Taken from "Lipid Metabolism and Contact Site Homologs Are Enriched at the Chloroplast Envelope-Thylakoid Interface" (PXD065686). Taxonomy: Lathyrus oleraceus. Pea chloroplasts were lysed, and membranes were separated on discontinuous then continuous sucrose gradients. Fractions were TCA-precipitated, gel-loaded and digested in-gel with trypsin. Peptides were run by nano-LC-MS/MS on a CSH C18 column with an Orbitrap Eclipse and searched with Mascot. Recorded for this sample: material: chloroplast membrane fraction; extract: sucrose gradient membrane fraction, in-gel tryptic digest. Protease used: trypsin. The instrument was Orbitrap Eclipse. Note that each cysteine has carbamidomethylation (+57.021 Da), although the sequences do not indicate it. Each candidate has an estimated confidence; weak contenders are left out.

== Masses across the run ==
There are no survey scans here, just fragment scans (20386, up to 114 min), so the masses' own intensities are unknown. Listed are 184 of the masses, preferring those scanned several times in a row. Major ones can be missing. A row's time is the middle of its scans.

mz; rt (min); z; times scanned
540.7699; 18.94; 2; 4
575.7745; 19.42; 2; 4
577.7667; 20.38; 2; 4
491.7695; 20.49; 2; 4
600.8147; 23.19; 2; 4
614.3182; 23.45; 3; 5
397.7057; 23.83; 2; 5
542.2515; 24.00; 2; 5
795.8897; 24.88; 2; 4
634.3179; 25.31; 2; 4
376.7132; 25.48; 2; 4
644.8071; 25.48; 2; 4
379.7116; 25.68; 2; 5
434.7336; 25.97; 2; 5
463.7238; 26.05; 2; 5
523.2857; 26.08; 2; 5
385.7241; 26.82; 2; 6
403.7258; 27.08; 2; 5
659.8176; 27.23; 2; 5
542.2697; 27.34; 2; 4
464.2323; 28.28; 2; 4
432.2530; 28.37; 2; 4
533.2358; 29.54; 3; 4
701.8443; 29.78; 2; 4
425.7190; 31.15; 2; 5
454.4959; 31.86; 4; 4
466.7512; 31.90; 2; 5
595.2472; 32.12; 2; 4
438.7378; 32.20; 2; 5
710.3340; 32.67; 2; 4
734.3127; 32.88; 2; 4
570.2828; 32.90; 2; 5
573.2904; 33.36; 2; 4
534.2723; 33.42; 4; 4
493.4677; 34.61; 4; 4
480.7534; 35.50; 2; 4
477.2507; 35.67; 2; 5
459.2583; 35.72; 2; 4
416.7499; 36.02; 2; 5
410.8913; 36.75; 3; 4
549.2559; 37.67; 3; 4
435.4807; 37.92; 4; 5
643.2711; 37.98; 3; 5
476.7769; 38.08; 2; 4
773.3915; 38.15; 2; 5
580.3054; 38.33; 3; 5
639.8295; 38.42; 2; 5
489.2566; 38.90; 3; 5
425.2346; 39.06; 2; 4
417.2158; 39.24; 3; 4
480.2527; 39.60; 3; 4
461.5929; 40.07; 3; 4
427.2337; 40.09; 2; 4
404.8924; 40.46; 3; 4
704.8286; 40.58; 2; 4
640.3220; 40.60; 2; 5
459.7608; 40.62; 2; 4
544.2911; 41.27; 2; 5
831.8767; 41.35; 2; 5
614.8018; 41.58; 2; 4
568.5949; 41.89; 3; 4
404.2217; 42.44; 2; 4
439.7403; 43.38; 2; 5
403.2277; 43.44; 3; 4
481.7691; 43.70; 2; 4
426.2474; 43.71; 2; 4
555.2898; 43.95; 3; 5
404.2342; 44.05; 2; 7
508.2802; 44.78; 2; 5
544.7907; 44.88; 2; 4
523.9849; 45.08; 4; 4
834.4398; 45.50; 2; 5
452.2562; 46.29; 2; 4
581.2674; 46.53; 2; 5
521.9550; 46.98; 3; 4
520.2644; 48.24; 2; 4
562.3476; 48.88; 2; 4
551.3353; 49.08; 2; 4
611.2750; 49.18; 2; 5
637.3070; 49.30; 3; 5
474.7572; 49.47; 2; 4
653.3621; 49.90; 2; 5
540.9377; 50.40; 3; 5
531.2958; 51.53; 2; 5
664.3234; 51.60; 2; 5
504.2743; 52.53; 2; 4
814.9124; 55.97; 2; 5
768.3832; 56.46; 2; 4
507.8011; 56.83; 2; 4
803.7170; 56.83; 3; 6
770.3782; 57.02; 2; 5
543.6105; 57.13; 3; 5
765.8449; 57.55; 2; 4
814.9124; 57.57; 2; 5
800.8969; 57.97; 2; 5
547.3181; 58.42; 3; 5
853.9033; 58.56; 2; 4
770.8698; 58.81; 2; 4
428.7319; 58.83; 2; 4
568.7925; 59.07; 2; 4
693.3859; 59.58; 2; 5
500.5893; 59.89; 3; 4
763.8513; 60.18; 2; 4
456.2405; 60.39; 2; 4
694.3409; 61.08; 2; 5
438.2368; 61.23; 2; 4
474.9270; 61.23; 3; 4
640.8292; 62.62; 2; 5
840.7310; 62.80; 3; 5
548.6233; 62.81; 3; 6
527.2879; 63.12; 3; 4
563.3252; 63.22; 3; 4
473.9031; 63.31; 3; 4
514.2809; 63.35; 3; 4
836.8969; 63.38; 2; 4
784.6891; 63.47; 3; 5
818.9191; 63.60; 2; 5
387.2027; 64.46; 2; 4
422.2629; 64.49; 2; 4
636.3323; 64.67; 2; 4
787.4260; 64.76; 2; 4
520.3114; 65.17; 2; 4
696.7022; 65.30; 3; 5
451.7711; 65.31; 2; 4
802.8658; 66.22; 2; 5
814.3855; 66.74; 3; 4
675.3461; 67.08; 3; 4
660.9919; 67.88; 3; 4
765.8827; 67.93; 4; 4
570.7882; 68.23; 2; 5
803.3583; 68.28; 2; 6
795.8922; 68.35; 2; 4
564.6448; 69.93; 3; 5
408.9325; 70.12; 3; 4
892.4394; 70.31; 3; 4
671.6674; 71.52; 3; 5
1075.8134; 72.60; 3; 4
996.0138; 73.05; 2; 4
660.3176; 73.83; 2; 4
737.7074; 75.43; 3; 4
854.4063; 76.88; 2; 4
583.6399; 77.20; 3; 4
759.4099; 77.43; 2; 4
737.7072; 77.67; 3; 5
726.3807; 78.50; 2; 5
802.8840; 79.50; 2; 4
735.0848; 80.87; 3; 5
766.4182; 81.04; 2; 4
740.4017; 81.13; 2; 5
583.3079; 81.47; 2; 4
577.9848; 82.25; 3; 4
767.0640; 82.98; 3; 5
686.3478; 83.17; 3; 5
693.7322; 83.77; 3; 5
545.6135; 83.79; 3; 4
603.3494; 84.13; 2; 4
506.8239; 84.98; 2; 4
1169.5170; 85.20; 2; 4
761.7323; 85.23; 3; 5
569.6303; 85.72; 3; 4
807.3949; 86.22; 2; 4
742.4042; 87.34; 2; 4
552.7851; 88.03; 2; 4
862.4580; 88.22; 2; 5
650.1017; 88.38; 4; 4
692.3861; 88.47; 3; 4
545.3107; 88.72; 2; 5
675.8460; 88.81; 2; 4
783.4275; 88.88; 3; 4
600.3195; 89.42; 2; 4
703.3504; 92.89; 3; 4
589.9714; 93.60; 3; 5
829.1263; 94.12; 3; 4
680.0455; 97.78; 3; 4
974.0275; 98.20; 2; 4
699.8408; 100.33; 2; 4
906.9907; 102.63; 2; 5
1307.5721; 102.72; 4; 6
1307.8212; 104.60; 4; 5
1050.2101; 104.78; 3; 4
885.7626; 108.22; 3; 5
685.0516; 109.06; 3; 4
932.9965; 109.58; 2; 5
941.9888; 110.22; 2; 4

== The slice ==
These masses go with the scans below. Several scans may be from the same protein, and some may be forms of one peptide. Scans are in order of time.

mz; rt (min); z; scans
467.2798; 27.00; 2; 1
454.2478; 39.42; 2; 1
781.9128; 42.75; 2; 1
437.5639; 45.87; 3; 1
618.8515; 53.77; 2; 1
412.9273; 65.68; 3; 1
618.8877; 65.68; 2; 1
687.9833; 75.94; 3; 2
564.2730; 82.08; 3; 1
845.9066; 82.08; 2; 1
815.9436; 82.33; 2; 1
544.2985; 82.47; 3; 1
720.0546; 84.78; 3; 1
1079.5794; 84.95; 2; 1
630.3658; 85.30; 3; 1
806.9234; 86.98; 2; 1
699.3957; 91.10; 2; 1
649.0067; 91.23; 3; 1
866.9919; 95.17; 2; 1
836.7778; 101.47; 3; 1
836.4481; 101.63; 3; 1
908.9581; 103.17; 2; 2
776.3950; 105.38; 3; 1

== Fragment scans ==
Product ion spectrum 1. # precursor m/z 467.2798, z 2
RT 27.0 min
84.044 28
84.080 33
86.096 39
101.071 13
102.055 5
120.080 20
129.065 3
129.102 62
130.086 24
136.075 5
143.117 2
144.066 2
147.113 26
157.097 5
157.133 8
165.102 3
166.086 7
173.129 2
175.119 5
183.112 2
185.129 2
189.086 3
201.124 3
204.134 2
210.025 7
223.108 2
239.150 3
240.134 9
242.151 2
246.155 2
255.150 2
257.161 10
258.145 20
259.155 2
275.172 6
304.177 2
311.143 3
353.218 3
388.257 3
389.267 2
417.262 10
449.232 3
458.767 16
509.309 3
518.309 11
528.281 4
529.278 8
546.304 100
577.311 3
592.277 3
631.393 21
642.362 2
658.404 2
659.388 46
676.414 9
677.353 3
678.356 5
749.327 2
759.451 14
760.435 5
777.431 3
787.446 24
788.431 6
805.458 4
Assignment: RFLEIQK
Confidence: 99%
Source protein: Ribosomal protein (KIW84_074861, A0A9D4VTE2)
Peak labels: 546.304 b4; 129.102 y1-H2O; 659.388 b5; 86.096 imm. L/I; 84.080 imm. K-NH3; 84.044 imm. E-H2O; 147.113 y1; 787.446 b6; 130.086 y1-NH3; 631.393 a5; 120.080 imm. F; 258.145 y2-NH3; 458.767 parent-NH3++; 759.451 a6; 101.071 imm. Q; 518.309 a4; 257.161 y2-H2O; 417.262 b3; 529.278 b4-NH3; 275.172 y2; 102.055 imm. E; 388.257 y3; 242.151 int IQ; 389.267 a3; 304.177 b2; 259.155 y4++; 642.362 b5-NH3

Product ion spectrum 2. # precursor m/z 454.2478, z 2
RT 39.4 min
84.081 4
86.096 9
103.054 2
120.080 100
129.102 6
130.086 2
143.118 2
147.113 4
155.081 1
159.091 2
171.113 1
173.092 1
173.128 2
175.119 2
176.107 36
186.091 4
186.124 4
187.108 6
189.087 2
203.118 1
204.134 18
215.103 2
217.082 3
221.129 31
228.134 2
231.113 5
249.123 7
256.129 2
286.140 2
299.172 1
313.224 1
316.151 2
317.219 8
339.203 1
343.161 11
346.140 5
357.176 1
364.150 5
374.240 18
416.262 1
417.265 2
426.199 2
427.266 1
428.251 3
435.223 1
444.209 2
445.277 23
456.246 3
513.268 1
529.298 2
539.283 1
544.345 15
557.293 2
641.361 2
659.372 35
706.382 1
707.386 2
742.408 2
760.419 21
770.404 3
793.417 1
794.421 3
Assignment: FTDVAGLGK
Confidence: 99%
Source protein: Inactive ATP-dependent zinc metalloprotease FTSHI 2 (KIW84_058165, A0A9D5APW6)
Peak labels: 120.080 imm. F; 659.372 y7; 221.129 a2; 445.277 y5; 760.419 y8; 374.240 y4; 204.134 y2; 544.345 y6; 343.161 int DVAG; 86.096 imm. L/I; 317.219 y3; 249.123 b2; 129.102 y1-H2O; 187.108 y2-NH3; 364.150 b3; 346.140 b3-H2O; 231.113 b2-H2O; 186.124 y2-H2O; 147.113 y1; 84.081 imm. K-NH3; 428.251 y5-NH3; 217.082 int TD; 286.140 int DVA; 215.103 int DV; 742.408 y8-H2O; 130.086 y1-NH3; 641.361 y7-H2O; 228.134 int VAG; 316.151 int TDV; 143.118 int VA-CO; 189.087 int TD-CO; 171.113 int VA; 299.172 int AGLG

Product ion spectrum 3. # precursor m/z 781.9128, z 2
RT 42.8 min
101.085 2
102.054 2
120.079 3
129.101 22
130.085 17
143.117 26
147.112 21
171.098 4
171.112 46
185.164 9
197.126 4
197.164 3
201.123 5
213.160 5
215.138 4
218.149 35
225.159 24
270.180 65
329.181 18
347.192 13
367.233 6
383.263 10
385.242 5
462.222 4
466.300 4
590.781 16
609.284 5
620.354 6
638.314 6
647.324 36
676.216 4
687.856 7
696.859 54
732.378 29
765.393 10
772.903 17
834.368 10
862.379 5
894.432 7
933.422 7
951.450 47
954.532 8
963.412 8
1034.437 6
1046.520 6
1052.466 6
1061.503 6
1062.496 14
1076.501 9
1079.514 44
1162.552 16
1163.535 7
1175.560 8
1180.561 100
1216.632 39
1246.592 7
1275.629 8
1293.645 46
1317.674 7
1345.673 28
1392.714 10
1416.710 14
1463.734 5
Assignment: VAVLTQGERFDEAK
Confidence: 99%
Source protein: Ribosomal protein (KIW84_074861, A0A9D4VTE2)
Peak labels: 1180.561 y10; 270.180 b3; 696.859 y12++; 951.450 y8; 1293.645 y11; 171.112 b2; 1079.514 y9; 1216.632 b11; 647.324 y11++; 218.149 y2; 732.378 y13++; 1345.673 b12; 143.117 a2; 129.101 y1-H2O; 147.112 y1; 329.181 y3-H2O; 772.903 parent-H2O++; 130.085 y1-NH3; 590.781 y10++; 1162.552 y10-H2O; 1416.710 b13; 1062.496 y9-NH3; 347.192 y3; 1392.714 y12; 383.263 b4; 765.393 y6; 185.164 int VL-CO; 954.532 b9; 1275.629 y11-H2O; 687.856 y12-H2O++; 1317.674 a12; 1163.535 y10-NH3; 894.432 y7; 638.314 y11-H2O++; 1061.503 y9-H2O; 609.284 y5; 201.123 y2-NH3; 213.160 int VL; 1463.734 y13; 385.242 int AVLT; 466.300 b5-H2O; 215.138 int LT; 462.222 y4; 120.079 imm. F; 102.054 imm. E

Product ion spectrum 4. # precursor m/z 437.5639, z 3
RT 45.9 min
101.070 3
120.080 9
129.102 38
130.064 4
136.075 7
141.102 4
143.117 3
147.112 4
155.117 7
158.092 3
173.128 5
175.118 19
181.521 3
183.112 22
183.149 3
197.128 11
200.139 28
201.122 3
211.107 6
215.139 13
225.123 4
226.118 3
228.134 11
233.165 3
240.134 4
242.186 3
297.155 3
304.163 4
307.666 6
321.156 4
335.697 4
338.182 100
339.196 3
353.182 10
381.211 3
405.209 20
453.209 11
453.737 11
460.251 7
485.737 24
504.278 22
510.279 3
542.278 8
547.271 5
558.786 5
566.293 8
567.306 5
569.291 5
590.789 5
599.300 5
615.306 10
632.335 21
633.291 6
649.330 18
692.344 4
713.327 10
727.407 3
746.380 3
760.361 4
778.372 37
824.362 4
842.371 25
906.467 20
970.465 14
Assignment: LNIKEM[Oxidation]LDYR
Confidence: 99%
Source protein: Ribosomal protein (KIW84_074861, A0A9D4VTE2)
Peak labels: 338.182 y2; 778.372 y6-CH4SO; 200.139 a2; 842.371 y6; 485.737 y7++; 906.467 y7-CH4SO; 175.118 y1; 649.330 y5-CH4SO; 970.465 y7; 453.209 y3; 453.737 y7-CH4SO++; 228.134 b2; 713.327 y5; 542.278 y8++; 566.293 y4; 136.075 imm. Y; 211.107 b2-NH3; 599.300 y9++; 590.789 y9-NH3++; 321.156 y2-NH3; 824.362 y6-H2O; 158.092 y1-NH3; 242.186 int IK; 510.279 y8-CH4SO++

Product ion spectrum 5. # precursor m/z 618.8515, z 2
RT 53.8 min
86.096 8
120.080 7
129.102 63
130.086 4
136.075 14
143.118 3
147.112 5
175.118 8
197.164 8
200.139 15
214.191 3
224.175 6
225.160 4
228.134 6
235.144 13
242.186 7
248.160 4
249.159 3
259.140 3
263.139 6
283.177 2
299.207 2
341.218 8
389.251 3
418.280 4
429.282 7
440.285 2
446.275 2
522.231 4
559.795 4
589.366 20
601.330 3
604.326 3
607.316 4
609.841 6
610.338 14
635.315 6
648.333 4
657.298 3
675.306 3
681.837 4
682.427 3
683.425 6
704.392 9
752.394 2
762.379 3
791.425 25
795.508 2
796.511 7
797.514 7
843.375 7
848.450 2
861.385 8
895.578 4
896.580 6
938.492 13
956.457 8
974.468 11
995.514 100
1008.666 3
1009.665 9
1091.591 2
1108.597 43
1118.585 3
Assignment: KLGFSDSIITR
Confidence: 99%
Source protein: Amine oxidase domain-containing protein (KIW84_015059, A0A9D5BPR0)
Peak labels: 995.514 y9; 1108.597 y10; 791.425 y7; 589.366 y5; 610.338 parent-NH3++; 938.492 y8; 704.392 y6; 86.096 imm. L/I; 175.118 y1; 120.080 imm. F; 242.186 b2; 224.175 b2-H2O; 609.841 parent-H2O++; 648.333 b6; 418.280 a4; 225.160 b2-NH3; 389.251 y3; 259.140 y2-NH3; 214.191 a2; 446.275 b4; 848.450 b8; 299.207 b3
Apparently also in the isolation window: NILVIGPVPGKK/2 at m/z 617.90, with 147.112 y1; 228.134 b2; 341.218 b3; 429.282 y4; 440.285 b4; 682.427 y7; 795.508 y8

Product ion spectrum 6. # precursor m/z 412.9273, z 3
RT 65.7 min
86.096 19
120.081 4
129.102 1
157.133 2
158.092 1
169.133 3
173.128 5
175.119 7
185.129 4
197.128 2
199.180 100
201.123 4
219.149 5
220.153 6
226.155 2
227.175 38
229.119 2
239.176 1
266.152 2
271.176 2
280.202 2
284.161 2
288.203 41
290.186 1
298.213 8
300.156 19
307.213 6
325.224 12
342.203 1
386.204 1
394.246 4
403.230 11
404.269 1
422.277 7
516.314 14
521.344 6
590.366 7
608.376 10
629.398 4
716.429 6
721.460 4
Assignment: KPVPVSILDIR
Confidence: 99%
Source protein: Inactive ATP-dependent zinc metalloprotease FTSHI 2 (KIW84_058165, A0A9D5APW6)
Peak labels: 199.180 int IL-CO; 288.203 y2; 227.175 int IL; 86.096 imm. L/I; 516.314 y4; 325.224 b3; 403.230 y3; 608.376 b6; 422.277 b4; 175.119 y1; 590.366 b6-H2O; 307.213 b3-H2O; 716.429 y6; 521.344 b5; 173.128 int SI-CO; 201.123 int SI; 721.460 b7; 629.398 y5; 169.133 int PV-CO; 226.155 b2; 271.176 y2-NH3; 197.128 int PV; 229.119 int LD; 284.161 int PVS; 266.152 int PVS-H2O; 158.092 y1-NH3; 404.269 b4-H2O; 342.203 int ILD; 386.204 y3-NH3

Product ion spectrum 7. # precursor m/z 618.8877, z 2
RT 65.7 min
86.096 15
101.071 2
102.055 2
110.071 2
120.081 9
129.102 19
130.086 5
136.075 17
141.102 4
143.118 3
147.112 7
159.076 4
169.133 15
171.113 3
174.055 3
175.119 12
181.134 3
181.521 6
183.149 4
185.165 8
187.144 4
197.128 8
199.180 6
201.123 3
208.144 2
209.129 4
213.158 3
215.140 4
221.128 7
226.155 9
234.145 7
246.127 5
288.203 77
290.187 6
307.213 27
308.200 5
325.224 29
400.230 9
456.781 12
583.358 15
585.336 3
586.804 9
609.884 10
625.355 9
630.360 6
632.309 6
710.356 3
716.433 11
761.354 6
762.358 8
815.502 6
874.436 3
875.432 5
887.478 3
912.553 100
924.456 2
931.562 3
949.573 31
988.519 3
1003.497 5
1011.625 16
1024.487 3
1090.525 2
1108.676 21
The same neutral mass as scan 6, at another charge and at about the same time. The peaks in common include scan 6's b2, b3, y1, y2 and y6.
Assignment: KPVPVSILDIR
Confidence: 99%
Source protein: Inactive ATP-dependent zinc metalloprotease FTSHI 2 (KIW84_058165, A0A9D5APW6)
Peak labels: 912.553 y8; 288.203 y2; 949.573 b9; 325.224 b3; 307.213 b3-H2O; 1108.676 y10; 1011.625 y9; 86.096 imm. L/I; 169.133 int PV-CO; 175.119 y1; 456.781 y8++; 716.433 y6; 609.884 parent-H2O++; 226.155 b2; 625.355 int PVSILD; 197.128 int PV; 815.502 y7; 308.200 b3-NH3; 209.129 b2-NH3; 931.562 b9-H2O; 201.123 int SI; 208.144 b2-H2O

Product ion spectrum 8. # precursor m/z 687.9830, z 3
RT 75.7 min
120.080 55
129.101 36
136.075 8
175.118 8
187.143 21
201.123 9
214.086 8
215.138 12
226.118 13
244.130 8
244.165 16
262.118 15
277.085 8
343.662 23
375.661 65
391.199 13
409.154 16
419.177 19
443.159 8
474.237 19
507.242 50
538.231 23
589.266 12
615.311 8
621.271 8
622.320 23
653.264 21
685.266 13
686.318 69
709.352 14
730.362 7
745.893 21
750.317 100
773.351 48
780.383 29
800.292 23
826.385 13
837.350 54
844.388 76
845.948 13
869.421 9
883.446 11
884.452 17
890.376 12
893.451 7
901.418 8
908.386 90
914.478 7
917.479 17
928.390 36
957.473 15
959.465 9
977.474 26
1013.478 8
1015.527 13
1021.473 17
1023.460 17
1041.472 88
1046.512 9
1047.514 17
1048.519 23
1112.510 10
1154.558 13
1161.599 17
Assignment: GGFM[Oxidation]EFDKLIASPDMM[Dioxidation]PK
Confidence: 65%
Could also be: GGFM[Oxidation]EFDKLIASPDM[Dioxidation]MPK, 25%
Same sequence; the site is what is uncertain.
Source protein: Ribosomal protein (KIW84_074861, A0A9D4VTE2)
Peak labels for the leading candidate: 750.317 y6; 908.386 y8; 1041.472 b9; 375.661 y6++; 120.080 imm. F; 837.350 y7; 928.390 b8; 129.101 y1-H2O; 977.474 b9-CH4SO; 800.292 b7; 653.264 y5; 419.177 y7++; 1161.599 b11-CH4SO; 1021.473 y9; 1023.460 b9-H2O; 409.154 b4; 244.165 y2; 262.118 b3; 391.199 int FDK; 685.266 b6; 1154.558 b10; 890.376 y8-H2O; 1013.478 a9; 277.085 int M[Oxidation]E; 244.130 int DK; 621.271 b6-CH4SO

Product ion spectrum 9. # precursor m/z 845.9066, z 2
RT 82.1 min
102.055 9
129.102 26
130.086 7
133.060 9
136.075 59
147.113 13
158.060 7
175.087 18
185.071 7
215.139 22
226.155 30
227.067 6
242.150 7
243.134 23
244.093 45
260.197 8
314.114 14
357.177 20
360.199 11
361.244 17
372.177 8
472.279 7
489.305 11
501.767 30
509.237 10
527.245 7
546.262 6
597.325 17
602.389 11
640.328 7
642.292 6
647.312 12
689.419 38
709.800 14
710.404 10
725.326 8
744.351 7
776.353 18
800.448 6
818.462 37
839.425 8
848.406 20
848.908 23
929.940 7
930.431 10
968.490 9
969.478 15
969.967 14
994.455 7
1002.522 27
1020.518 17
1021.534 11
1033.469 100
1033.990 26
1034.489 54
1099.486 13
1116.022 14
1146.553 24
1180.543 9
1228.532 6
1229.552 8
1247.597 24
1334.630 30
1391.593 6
Assignment: DQLSTIWAETADNAR
Confidence: 99%
Source protein: Inactive ATP-dependent zinc metalloprotease FTSHI 2 (KIW84_058165, A0A9D5APW6)
Peak labels: 1033.469 y9; 244.093 b2; 1334.630 y12; 1247.597 y11; 1146.553 y10; 357.177 b3; 776.353 y7; 647.312 y6; 360.199 y3; 102.055 imm. E; 527.245 b5-H2O; 640.328 b6-H2O; 546.262 y5; 227.067 b2-NH3

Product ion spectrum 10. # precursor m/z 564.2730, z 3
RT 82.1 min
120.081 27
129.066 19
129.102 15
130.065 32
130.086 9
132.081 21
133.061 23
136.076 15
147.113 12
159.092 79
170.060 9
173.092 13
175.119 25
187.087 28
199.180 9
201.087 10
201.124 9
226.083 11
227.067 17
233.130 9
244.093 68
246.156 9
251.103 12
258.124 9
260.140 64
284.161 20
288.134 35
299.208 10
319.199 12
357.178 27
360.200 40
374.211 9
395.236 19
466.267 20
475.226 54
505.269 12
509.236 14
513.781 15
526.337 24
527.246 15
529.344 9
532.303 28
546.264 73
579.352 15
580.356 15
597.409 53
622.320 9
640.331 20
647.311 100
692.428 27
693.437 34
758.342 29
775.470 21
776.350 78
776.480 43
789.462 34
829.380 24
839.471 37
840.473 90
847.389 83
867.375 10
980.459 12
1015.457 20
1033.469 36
Same neutral mass as scan 9, in a different charge state and at about the same time. Recurring here: that scan's b2, b3, y3, y5, y6, y7 and y9.
Assignment: DQLSTIWAETADNAR
Confidence: 99%
Source protein: Inactive ATP-dependent zinc metalloprotease FTSHI 2 (KIW84_058165, A0A9D5APW6)
Peak labels: 647.311 y6; 847.389 y8; 159.092 imm. W; 776.350 y7; 546.264 y5; 244.093 b2; 475.226 y4; 360.200 y3; 1033.469 y9; 758.342 y7-H2O; 357.178 b3; 175.119 y1; 829.380 y8-H2O; 640.331 b6-H2O; 1015.457 y9-H2O; 227.067 b2-NH3; 527.246 b5-H2O; 173.092 int TA; 226.083 b2-H2O; 201.087 int AE; 258.124 int WA; 246.156 y2; 201.124 int LS

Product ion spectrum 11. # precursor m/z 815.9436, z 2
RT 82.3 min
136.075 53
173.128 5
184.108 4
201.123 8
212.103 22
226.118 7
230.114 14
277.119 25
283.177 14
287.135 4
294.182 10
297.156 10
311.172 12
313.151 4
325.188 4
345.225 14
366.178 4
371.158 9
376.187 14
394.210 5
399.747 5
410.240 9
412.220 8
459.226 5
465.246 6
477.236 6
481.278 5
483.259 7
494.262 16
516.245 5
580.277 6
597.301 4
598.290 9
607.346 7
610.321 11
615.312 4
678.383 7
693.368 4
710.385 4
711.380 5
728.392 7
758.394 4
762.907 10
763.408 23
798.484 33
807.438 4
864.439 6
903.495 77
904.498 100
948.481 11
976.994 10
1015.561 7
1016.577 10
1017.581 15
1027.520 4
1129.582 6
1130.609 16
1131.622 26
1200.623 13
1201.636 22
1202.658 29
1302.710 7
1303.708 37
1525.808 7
Assignment: AGTVTANIPQAIAEFK
Confidence: 99%
Source protein: Ribosomal protein (KIW84_074861, A0A9D4VTE2)
Peak labels: 903.495 y8; 212.103 b3-H2O; 494.262 y4; 230.114 b3; 311.172 b4-H2O; 610.321 int PQAIAE; 297.156 int PQA; 294.182 y2; 1016.577 y9; 598.290 b7-NH3; 410.240 int IPQA; 412.220 b5-H2O; 678.383 y6; 1302.710 y12; 483.259 b6-H2O; 607.346 y5; 728.392 b8; 477.236 y4-NH3; 481.278 int PQAIA; 807.438 parent-NH3++; 287.135 int TAN; 325.188 int NIP; 615.312 b7; 597.301 b7-H2O; 710.385 b8-H2O

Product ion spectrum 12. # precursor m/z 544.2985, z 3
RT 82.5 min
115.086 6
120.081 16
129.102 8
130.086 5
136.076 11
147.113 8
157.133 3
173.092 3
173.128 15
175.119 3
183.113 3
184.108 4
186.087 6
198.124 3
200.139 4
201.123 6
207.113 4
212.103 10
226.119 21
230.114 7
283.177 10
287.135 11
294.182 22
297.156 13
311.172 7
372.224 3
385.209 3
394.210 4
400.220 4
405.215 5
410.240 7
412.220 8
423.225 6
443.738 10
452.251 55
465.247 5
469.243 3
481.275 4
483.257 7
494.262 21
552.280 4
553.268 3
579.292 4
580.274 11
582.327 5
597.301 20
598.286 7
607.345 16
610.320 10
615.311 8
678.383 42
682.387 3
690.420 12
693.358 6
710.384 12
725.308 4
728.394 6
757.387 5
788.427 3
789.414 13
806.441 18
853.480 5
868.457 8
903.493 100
The same neutral mass as scan 11, in a different charge state and at about the same time. Recurring here: that scan's b3, b7, b8, y2, y4, y5, y6 and y8.
Assignment: AGTVTANIPQAIAEFK
Confidence: 99%
Source protein: Ribosomal protein (KIW84_074861, A0A9D4VTE2)
Peak labels: 903.493 y8; 452.251 y8++; 678.383 y6; 294.182 y2; 494.262 y4; 226.119 int PQ; 597.301 b7-H2O; 806.441 y7; 607.345 y5; 120.081 imm. F; 173.128 int TV-CO; 789.414 y7-NH3; 297.156 int PQA; 710.384 b8-H2O; 287.135 int TAN; 610.320 int PQAIAE; 443.738 y8-NH3++; 212.103 b3-H2O; 615.311 b7; 129.102 y1-H2O; 147.113 y1; 412.220 b5-H2O; 230.114 b3; 410.240 int IPQA; 483.257 b6-H2O; 598.286 b7-NH3; 311.172 b4-H2O; 728.394 b8; 201.123 int TV; 186.087 int AN; 423.225 y3; 405.215 y3-H2O; 130.086 y1-NH3; 400.220 int TANI; 481.275 int PQAIA; 385.209 int AIAE; 788.427 y7-H2O; 173.092 int TA; 198.124 int PQ-CO; 183.113 int TV-H2O

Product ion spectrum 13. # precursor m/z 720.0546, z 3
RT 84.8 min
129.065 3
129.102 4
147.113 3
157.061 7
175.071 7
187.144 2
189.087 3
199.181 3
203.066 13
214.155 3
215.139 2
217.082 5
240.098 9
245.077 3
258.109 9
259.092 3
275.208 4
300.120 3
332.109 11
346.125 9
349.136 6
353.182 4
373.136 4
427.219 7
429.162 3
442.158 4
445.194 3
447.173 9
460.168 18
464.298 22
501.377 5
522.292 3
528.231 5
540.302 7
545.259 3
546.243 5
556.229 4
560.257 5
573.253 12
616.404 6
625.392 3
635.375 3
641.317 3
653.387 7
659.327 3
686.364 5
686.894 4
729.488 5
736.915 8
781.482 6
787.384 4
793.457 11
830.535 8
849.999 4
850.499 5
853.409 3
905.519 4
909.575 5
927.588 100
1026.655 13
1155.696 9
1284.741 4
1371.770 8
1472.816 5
Assignment: SDEQILTSEEVPTIDLLKK
Confidence: 99%
Source protein: Amine oxidase domain-containing protein (KIW84_015059, A0A9D5BPR0)
Peak labels: 927.588 y8; 464.298 y8++; 460.168 b4; 203.066 b2; 1026.655 y9; 573.253 b5; 332.109 b3; 793.457 y14++; 240.098 int EQ-H2O; 346.125 int SEE; 447.173 int TSEE; 258.109 int EQ; 1155.696 y10; 736.915 y13++; 1371.770 y12; 830.535 y7; 175.071 a2; 653.387 int PTIDLL; 540.302 int PTIDL; 427.219 int EVPT; 616.404 y5; 850.499 y15++ M+1; 501.377 y4; 217.082 int SE; 1472.816 y13; 909.575 y8-H2O; 729.488 y6; 275.208 y2; 849.999 y15++; 442.158 b4-H2O; 129.102 y1-H2O; 556.229 b5-NH3; 1284.741 y11; 373.136 int DEQ; 905.519 y16-NH3++; 787.384 b7; 259.092 int EE; 545.259 a5; 245.077 int DE; 445.194 int SEEV; 189.087 int TS; 147.113 y1; 187.144 int LT-CO; 215.139 int LT

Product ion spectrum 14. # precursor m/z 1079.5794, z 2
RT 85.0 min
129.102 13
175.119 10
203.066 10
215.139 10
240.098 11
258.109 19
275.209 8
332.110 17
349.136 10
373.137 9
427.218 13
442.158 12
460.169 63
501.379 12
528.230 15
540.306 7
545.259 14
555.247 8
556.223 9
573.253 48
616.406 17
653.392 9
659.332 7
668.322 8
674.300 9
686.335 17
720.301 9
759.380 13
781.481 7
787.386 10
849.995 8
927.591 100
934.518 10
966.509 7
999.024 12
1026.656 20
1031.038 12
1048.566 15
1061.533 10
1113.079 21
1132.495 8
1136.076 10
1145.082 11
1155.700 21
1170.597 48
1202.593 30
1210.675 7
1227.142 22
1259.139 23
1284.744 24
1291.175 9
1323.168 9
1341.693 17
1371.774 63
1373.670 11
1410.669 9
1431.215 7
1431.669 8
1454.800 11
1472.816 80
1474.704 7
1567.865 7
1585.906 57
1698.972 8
Same neutral mass as scan 13, at another charge and at about the same time. Recurring here: that scan's y5, y8, y9, y10, y11, y12, y13 and y15++.
Assignment: SDEQILTSEEVPTIDLLKK
Confidence: 99%
Source protein: Amine oxidase domain-containing protein (KIW84_015059, A0A9D5BPR0)
Peak labels: 927.591 y8; 1472.816 y13; 460.169 b4; 1371.774 y12; 1585.906 y14; 573.253 b5; 1284.744 y11; 1155.700 y10; 1026.656 y9; 258.109 int EQ; 332.110 b3; 616.406 y5; 686.335 b6; 545.259 a5; 129.102 y1-H2O; 427.218 int EVPT; 442.158 b4-H2O; 501.379 y4; 1454.800 y13-H2O; 240.098 int EQ-H2O; 203.066 b2; 787.386 b7; 215.139 int LT; 556.223 b5-NH3; 373.137 int DEQ; 653.392 int PTIDLL; 1698.972 y15; 555.247 b5-H2O; 668.322 b6-H2O; 1132.495 b10; 275.209 y2; 849.995 y15++; 540.306 int PTIDL

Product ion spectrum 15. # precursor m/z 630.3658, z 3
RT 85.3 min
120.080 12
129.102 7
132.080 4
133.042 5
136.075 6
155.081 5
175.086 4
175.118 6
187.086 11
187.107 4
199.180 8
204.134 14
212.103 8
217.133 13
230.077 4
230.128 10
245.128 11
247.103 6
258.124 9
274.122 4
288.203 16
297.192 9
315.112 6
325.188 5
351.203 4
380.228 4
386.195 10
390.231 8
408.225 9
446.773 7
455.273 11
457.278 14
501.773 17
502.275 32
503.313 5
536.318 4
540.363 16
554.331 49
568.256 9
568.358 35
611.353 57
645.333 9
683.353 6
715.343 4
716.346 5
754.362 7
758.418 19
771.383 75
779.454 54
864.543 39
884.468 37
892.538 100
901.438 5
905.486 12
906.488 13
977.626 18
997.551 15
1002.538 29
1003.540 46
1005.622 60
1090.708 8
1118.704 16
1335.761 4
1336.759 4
Assignment: RGLQIPGGILLCGPPGVGK
Confidence: 99%
Source protein: Inactive ATP-dependent zinc metalloprotease FTSHI 2 (KIW84_058165, A0A9D5APW6)
Peak labels: 892.538 b9; 771.383 y8; 1005.622 b10; 611.353 y7; 779.454 b8; 554.331 y6; 864.543 a9; 884.468 y9; 568.358 b5; 977.626 a10; 1118.704 b11; 540.363 a5; 997.551 y10; 204.134 y2; 457.278 y5; 455.273 b4; 386.195 y8++; 408.225 int PPGVG; 390.231 b8++; 1090.708 a11; 212.103 int PGG; 446.773 b9++; 754.362 y8-NH3; 129.102 y1-H2O; 315.112 int CGP; 503.313 b10++; 325.188 int IPGG; 133.042 imm. C(cam); 155.081 int PG; 1336.759 b13 M+1; 187.107 y2-NH3; 274.122 int LC; 351.203 int PPGV; 1335.761 b13
Apparently also in the isolation window: AWPFLQNDLR/2 at m/z 630.33, with 175.118 y1; 258.124 b2; 288.203 y2; 645.333 y5; 758.418 y6; 905.486 y7; 1002.538 y8

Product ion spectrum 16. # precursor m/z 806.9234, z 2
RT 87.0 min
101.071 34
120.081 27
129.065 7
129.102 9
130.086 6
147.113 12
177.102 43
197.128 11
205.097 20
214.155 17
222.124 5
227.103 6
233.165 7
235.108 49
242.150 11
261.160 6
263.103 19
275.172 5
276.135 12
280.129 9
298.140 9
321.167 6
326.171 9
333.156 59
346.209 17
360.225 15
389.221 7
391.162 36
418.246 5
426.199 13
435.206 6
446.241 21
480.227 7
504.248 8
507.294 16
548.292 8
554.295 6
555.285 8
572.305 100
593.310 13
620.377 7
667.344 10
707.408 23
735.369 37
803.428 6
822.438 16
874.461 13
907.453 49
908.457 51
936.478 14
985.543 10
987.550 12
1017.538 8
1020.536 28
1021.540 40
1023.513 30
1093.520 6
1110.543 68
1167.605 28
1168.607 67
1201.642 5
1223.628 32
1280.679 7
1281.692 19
Assignment: GFQIFITAYPEAQK
Confidence: 99%
Source protein: Amine oxidase domain-containing protein (KIW84_015059, A0A9D5BPR0)
Peak labels: 572.305 y5; 333.156 b3; 908.457 y8 M+1; 907.453 y8; 235.108 int AY; 177.102 a2; 735.369 y6; 101.071 imm. Q; 1020.536 y9; 1167.605 y10; 120.081 imm. F; 446.241 b4; 205.097 b2; 346.209 y3; 214.155 int QI-CO; 426.199 int PEAQ; 593.310 b5; 276.135 int FQ; 147.113 y1; 242.150 int QI; 298.140 int PEA; 129.102 y1-H2O; 280.129 int PEA-H2O; 389.221 int FQI; 233.165 int IF-CO; 1280.679 y11; 130.086 y1-NH3; 261.160 int IF; 554.295 y5-H2O; 227.103 int PE; 275.172 y2; 418.246 a4
Apparently also in the isolation window: DFQLSSNDSLFNVK/2 at m/z 807.39, with 263.103 b2; 360.225 y3; 391.162 b3; 504.248 b4; 507.294 y4; 620.377 y5; 707.408 y6; 822.438 y7; 936.478 y8; 1023.513 y9; 1110.543 y10; 1223.628 y11

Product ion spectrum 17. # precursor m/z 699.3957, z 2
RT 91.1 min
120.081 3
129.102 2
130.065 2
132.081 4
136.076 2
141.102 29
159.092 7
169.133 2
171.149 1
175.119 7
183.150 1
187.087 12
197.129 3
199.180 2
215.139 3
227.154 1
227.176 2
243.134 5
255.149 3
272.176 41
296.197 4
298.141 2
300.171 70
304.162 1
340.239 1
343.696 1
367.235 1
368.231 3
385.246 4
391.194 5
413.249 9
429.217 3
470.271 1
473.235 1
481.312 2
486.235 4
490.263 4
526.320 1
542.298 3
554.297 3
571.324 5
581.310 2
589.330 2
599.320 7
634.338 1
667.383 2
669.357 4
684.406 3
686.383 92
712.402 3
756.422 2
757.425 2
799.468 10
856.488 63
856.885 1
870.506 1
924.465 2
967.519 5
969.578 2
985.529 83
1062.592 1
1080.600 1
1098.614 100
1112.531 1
Assignment: LWIEGLPVVSER
Confidence: 99%
Source protein: Inactive ATP-dependent zinc metalloprotease FTSHI 2 (KIW84_058165, A0A9D5APW6)
Peak labels: 1098.614 y10; 686.383 y6; 985.529 y9; 300.171 b2; 856.488 y8; 272.176 a2; 799.468 y7; 159.092 imm. W; 599.320 b5; 175.119 y1; 243.134 int IE; 967.519 y9-H2O; 391.194 y3; 571.324 y5-H2O; 669.357 y6-NH3; 486.235 int WIEG; 490.263 y4; 296.197 int PVV; 712.402 b6; 197.129 int PV; 542.298 b4; 684.406 a6; 215.139 int IE-CO; 169.133 int PV-CO; 589.330 y5; 581.310 b5-H2O; 1080.600 y10-H2O; 473.235 y4-NH3; 634.338 y11-NH3++; 343.696 y6++; 367.235 int GLPV; 304.162 y2

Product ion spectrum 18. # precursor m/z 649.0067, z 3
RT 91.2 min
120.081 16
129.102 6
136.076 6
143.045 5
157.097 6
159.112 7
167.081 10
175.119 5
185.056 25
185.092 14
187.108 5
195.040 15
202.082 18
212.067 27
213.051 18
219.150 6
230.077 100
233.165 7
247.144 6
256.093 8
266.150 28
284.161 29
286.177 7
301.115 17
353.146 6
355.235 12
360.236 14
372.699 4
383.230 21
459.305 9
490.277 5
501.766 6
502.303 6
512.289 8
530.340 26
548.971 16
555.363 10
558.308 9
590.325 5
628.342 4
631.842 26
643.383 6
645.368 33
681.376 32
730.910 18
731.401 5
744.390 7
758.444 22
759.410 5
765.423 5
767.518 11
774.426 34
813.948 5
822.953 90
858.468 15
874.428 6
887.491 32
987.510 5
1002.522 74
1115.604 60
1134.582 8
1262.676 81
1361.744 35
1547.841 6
Assignment: DNAPSVVFIDELDAVGRK
Confidence: 99%
Source protein: Inactive ATP-dependent zinc metalloprotease FTSHI 2 (KIW84_058165, A0A9D5APW6)
Peak labels: 230.077 b2; 822.953 y15++; 1262.676 y11; 1002.522 y9; 1115.604 y10; 1361.744 y12; 774.426 y14++; 645.368 y6; 887.491 y8; 681.376 y12++; 284.161 int PSV; 266.150 int PSV-H2O; 212.067 b2-H2O; 631.842 y11++; 530.340 y5; 383.230 int PSVV; 213.051 b2-NH3; 202.082 a2; 730.910 y13++; 301.115 b3; 548.971 y15+++; 120.081 imm. F; 858.468 y16++; 360.236 y3; 185.092 int PS; 167.081 int PS-H2O; 459.305 y4; 558.308 y10++; 159.112 int SV-CO; 286.177 int SVV; 247.144 int VF; 1547.841 y14; 129.102 y1-H2O; 157.097 int VG; 643.383 int PSVVFI; 219.150 int VF-CO; 501.766 y9++; 765.423 y14-H2O++; 187.108 int SV; 813.948 y15-H2O++; 628.342 y6-NH3

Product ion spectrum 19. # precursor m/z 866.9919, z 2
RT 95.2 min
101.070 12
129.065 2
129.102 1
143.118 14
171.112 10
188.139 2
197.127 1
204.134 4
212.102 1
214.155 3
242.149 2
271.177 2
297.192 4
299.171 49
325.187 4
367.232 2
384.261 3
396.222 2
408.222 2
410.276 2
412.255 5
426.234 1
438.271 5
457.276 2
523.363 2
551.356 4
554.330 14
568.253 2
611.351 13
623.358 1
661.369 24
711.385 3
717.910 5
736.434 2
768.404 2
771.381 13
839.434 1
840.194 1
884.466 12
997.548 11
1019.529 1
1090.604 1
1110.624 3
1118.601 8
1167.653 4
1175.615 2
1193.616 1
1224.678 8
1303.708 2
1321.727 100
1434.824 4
Against scan 15, this peptide measures about 156.11 Da lighter. Recurring here: scan 15's y2, y5, y6, y7, y8, y9 and y10. Moved by the same mass: scan 15's b4 to 299.171 (b3 here), b5 to 412.255 (b4 here), b9 to 736.434 (b8 here).
Assignment: GLQIPGGILLCGPPGVGK
Confidence: 99%
Source protein: Inactive ATP-dependent zinc metalloprotease FTSHI 2 (KIW84_058165, A0A9D5APW6)
Peak labels: 1321.727 y14; 299.171 b3; 661.369 y14++; 143.118 a2; 554.330 y6; 611.351 y7; 771.381 y8; 884.466 y9; 101.070 imm. Q; 997.548 y10; 171.112 b2; 1224.678 y13; 717.910 y15++; 412.255 b4; 438.271 int PGGIL; 325.187 int IPGG; 1167.653 y12; 1434.824 y15; 551.356 int PGGILL; 204.134 y2; 384.261 a4; 214.155 int LQ-CO; 1110.624 y11; 242.149 int LQ; 457.276 y5; 736.434 b8; 396.222 int QIPG; 408.222 int PPGVG; 271.177 a3; 129.102 y1-H2O; 212.102 int PGG

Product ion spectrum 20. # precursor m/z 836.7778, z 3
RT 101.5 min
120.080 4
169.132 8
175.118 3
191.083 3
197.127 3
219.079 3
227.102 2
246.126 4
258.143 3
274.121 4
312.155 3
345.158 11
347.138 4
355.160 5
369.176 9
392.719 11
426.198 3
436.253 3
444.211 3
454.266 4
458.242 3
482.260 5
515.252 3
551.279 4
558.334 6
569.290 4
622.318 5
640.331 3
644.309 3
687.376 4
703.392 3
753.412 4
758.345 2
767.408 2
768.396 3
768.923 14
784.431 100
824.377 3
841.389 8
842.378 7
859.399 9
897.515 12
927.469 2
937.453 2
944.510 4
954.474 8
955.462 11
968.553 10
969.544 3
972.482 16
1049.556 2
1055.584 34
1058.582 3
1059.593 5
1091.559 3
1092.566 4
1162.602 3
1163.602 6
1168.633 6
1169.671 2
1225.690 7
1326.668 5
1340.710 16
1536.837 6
Assignment: CLALGENTLPVN[Deamidated]GISAIPEQLAAR
Confidence: 99%
Source protein: Amine oxidase domain-containing protein (KIW84_015059, A0A9D5BPR0)
Peak labels: 784.431 y7; 1055.584 y10; 972.482 b9; 1340.710 y13; 768.923 y15++; 897.515 y8; 955.462 b9-NH3; 392.719 y7++; 345.158 b3; 968.553 y9; 859.399 b8; 369.176 int PVN[Deamidated]G; 954.474 b9-H2O; 841.389 b8-H2O; 169.132 int PV-CO; 842.378 b8-NH3; 1225.690 y12; 1536.837 y15; 558.334 y5; 355.160 int PEQ; 482.260 int PVN[Deamidated]GI; 246.126 a2; 274.121 b2; 569.290 int PVN[Deamidated]GIS; 687.376 y6; 197.127 int PV; 175.118 y1; 644.309 b6; 458.242 b4; 312.155 int PVN[Deamidated]; 258.143 int GIS; 767.408 y7-NH3; 227.102 int PE; 758.345 b7

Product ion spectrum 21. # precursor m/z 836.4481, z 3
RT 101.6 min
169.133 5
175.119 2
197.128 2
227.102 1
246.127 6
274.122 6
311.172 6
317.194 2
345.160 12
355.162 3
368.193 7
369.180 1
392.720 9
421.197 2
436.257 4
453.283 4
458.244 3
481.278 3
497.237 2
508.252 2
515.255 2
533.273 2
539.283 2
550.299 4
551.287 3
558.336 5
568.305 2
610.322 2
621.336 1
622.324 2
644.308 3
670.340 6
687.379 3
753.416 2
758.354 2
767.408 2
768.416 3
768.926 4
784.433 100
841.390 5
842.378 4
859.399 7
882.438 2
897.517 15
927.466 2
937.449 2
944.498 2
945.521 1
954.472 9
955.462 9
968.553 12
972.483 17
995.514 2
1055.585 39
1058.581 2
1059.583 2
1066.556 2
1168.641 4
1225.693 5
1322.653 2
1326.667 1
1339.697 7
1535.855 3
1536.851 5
Relative to scan 20, this peptide measures about 0.99 Da lighter. Recurring here: scan 20's y5, y6, y7, y7++, y8, y9, y10 and y12. Shifted by that mass: scan 20's y15 to 1535.855.
Assignment: CLALGENTLPVNGISAIPEQLAAR
Confidence: 99%
Source protein: Amine oxidase domain-containing protein (KIW84_015059, A0A9D5BPR0)
Peak labels: 784.433 y7; 1055.585 y10; 972.483 b9; 897.517 y8; 345.160 b3; 968.553 y9; 955.462 b9-NH3; 954.472 b9-H2O; 392.720 y7++; 859.399 b8; 368.193 int PVNG; 311.172 int PVN; 246.127 a2; 274.122 b2; 558.336 y5; 841.390 b8-H2O; 1225.693 y12; 1536.851 y15 M+1; 169.133 int PV-CO; 842.378 b8-NH3; 355.162 int PEQ; 1535.855 y15; 458.244 b4; 687.379 y6; 481.278 int PVNGI; 644.308 b6; 197.128 int PV; 568.305 int PVNGIS; 767.408 y7-NH3; 175.119 y1; 610.322 int PEQLAA; 539.283 int PEQLA; 1322.653 b13-NH3; 758.354 b7; 317.194 y3; 227.102 int PE

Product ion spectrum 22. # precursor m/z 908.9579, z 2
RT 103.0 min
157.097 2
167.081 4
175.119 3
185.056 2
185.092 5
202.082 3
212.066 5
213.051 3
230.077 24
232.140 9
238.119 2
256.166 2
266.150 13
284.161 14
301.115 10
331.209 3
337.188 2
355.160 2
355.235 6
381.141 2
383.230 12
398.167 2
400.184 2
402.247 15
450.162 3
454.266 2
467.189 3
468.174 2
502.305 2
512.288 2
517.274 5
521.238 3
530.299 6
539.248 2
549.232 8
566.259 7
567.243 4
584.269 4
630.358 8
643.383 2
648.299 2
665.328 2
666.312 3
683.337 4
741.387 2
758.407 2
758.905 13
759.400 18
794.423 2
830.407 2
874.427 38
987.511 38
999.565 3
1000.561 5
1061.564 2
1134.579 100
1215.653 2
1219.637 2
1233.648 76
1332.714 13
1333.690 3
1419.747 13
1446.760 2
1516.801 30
Compared with scan 18, this peptide measures about 128.10 Da lighter. Recurring here: scan 18's b2 and b3. Shifted by that mass: that scan's y3 to 232.140 (y2 here), y4 to 331.209 (y3 here), y5 to 402.247 (y4 here), y6 to 517.274 (y5 here), y8 to 759.400 (y7 here).
Assignment: DNAPSVVFIDELDAVGR
Confidence: 99%
Source protein: Inactive ATP-dependent zinc metalloprotease FTSHI 2 (KIW84_058165, A0A9D5APW6)
Peak labels: 1134.579 y10; 1233.648 y11; 874.427 y8; 987.511 y9; 1516.801 y14; 230.077 b2; 759.400 y7; 402.247 y4; 284.161 int PSV; 266.150 int PSV-H2O; 758.905 y14++; 1332.714 y12; 1419.747 y13; 383.230 int PSVV; 301.115 b3; 232.140 y2; 630.358 y6; 566.259 b6-H2O; 530.299 int PSVVF; 185.092 int PS; 212.066 b2-H2O; 517.274 y5; 567.243 b6-NH3; 683.337 b7; 584.269 b6; 167.081 int PS-H2O; 666.312 b7-NH3; 467.189 b5-H2O; 202.082 a2; 213.051 b2-NH3; 331.209 y3; 175.119 y1; 643.383 int PSVVFI; 794.423 y15++; 381.141 b4-NH3; 830.407 b8; 157.097 int VG; 665.328 b7-H2O; 468.174 b5-NH3; 741.387 y7-H2O; 398.167 b4

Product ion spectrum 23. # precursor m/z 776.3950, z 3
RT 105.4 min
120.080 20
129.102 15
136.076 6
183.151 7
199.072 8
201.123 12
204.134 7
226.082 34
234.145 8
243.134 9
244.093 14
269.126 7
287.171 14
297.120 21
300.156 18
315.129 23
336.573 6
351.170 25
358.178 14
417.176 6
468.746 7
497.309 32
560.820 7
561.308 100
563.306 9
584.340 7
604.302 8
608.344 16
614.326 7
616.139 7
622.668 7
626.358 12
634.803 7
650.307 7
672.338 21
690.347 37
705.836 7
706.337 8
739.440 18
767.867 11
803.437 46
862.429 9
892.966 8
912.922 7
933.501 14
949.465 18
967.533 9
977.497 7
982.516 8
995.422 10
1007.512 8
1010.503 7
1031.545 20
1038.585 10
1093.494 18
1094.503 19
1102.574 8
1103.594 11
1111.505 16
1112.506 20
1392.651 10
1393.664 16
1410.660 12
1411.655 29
Assignment: ENAFSYDKGVLADILEPIM[Oxidation]GK at M+1
Confidence: 90%
Source protein: Cytochrome P450 97B1, chloroplastic (CYP97B1, Q43078)
Peak labels: 561.308 y5; 803.437 y7; 690.347 y6; 226.082 b2-H2O; 497.309 y5-CH4SO; 1411.655 b13 M+1; 351.170 y3; 315.129 b3; 297.120 b3-H2O; 672.338 y6-H2O; 1031.545 y9; 120.080 imm. F; 1112.506 b10 M+1; 1094.503 b10-H2O M+1; 739.440 y7-CH4SO; 300.156 int LAD; 1093.494 b10-H2O; 608.344 y11++; 1393.664 b13-H2O M+1; 1111.505 b10; 129.102 y1-H2O; 287.171 y3-CH4SO; 358.178 int PIM[Oxidation]; 244.093 b2; 1410.660 b13; 995.422 b9-NH3; 1392.651 b13-H2O; 1038.585 y10-CH4SO; 243.134 int LE; 706.337 b13++ M+1; 1102.574 y10; 204.134 y2; 705.836 b13++; 136.076 imm. Y

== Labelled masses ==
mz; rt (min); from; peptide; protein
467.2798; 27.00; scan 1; RFLEIQK; Ribosomal protein (A0A9D4VTE2)
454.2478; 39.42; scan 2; FTDVAGLGK; Inactive ATP-dependent zinc metalloprotease FTSHI 2 (A0A9D5APW6)
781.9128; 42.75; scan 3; VAVLTQGERFDEAK; Ribosomal protein (A0A9D4VTE2)
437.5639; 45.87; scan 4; LNIKEM[Oxidation]LDYR; Ribosomal protein (A0A9D4VTE2)
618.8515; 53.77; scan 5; KLGFSDSIITR; Amine oxidase domain-containing protein (A0A9D5BPR0)
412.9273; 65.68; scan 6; KPVPVSILDIR; Inactive ATP-dependent zinc metalloprotease FTSHI 2 (A0A9D5APW6)
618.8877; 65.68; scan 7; KPVPVSILDIR; Inactive ATP-dependent zinc metalloprotease FTSHI 2 (A0A9D5APW6)
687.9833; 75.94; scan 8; GGFM[Oxidation]EFDKLIASPDMM[Dioxidation]PK (site uncertain); Ribosomal protein (A0A9D4VTE2)
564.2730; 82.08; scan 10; DQLSTIWAETADNAR; Inactive ATP-dependent zinc metalloprotease FTSHI 2 (A0A9D5APW6)
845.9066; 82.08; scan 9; DQLSTIWAETADNAR; Inactive ATP-dependent zinc metalloprotease FTSHI 2 (A0A9D5APW6)
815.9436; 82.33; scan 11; AGTVTANIPQAIAEFK; Ribosomal protein (A0A9D4VTE2)
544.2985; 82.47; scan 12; AGTVTANIPQAIAEFK; Ribosomal protein (A0A9D4VTE2)
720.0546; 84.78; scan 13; SDEQILTSEEVPTIDLLKK; Amine oxidase domain-containing protein (A0A9D5BPR0)
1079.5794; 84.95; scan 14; SDEQILTSEEVPTIDLLKK; Amine oxidase domain-containing protein (A0A9D5BPR0)
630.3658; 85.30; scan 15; RGLQIPGGILLCGPPGVGK; Inactive ATP-dependent zinc metalloprotease FTSHI 2 (A0A9D5APW6)
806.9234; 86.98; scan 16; GFQIFITAYPEAQK; Amine oxidase domain-containing protein (A0A9D5BPR0)
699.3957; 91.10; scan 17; LWIEGLPVVSER; Inactive ATP-dependent zinc metalloprotease FTSHI 2 (A0A9D5APW6)
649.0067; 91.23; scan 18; DNAPSVVFIDELDAVGRK; Inactive ATP-dependent zinc metalloprotease FTSHI 2 (A0A9D5APW6)
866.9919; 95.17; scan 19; GLQIPGGILLCGPPGVGK; Inactive ATP-dependent zinc metalloprotease FTSHI 2 (A0A9D5APW6)
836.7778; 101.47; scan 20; CLALGENTLPVN[Deamidated]GISAIPEQLAAR; Amine oxidase domain-containing protein (A0A9D5BPR0)
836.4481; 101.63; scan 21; CLALGENTLPVNGISAIPEQLAAR; Amine oxidase domain-containing protein (A0A9D5BPR0)
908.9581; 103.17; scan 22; DNAPSVVFIDELDAVGR; Inactive ATP-dependent zinc metalloprotease FTSHI 2 (A0A9D5APW6)
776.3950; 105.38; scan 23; ENAFSYDKGVLADILEPIM[Oxidation]GK at M+1; CYP97B1

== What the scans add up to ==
- Scans 1, 3, 4, 8, 11 and 12: 5 peptides of Ribosomal protein (KIW84_074861, A0A9D4VTE2). These scans cover residues 140-146, 208-221, 239-256, 275-290 and 357-366 of its 370 residues.
- Scans 2, 6, 7, 9, 10, 15, 17, 18, 19 and 22: 8 peptides of Inactive ATP-dependent zinc metalloprotease FTSHI 2 (KIW84_058165, A0A9D5APW6). These scans cover residues 111-122, 424-432, 453-471, 515-532, 759-773 and 858-868 of its 888 residues.
- Scans 5, 13, 14, 16, 20 and 21: 4 peptides of Amine oxidase domain-containing protein (KIW84_015059, A0A9D5BPR0). These scans cover residues 95-108, 173-201 and 229-252 of its 330 residues.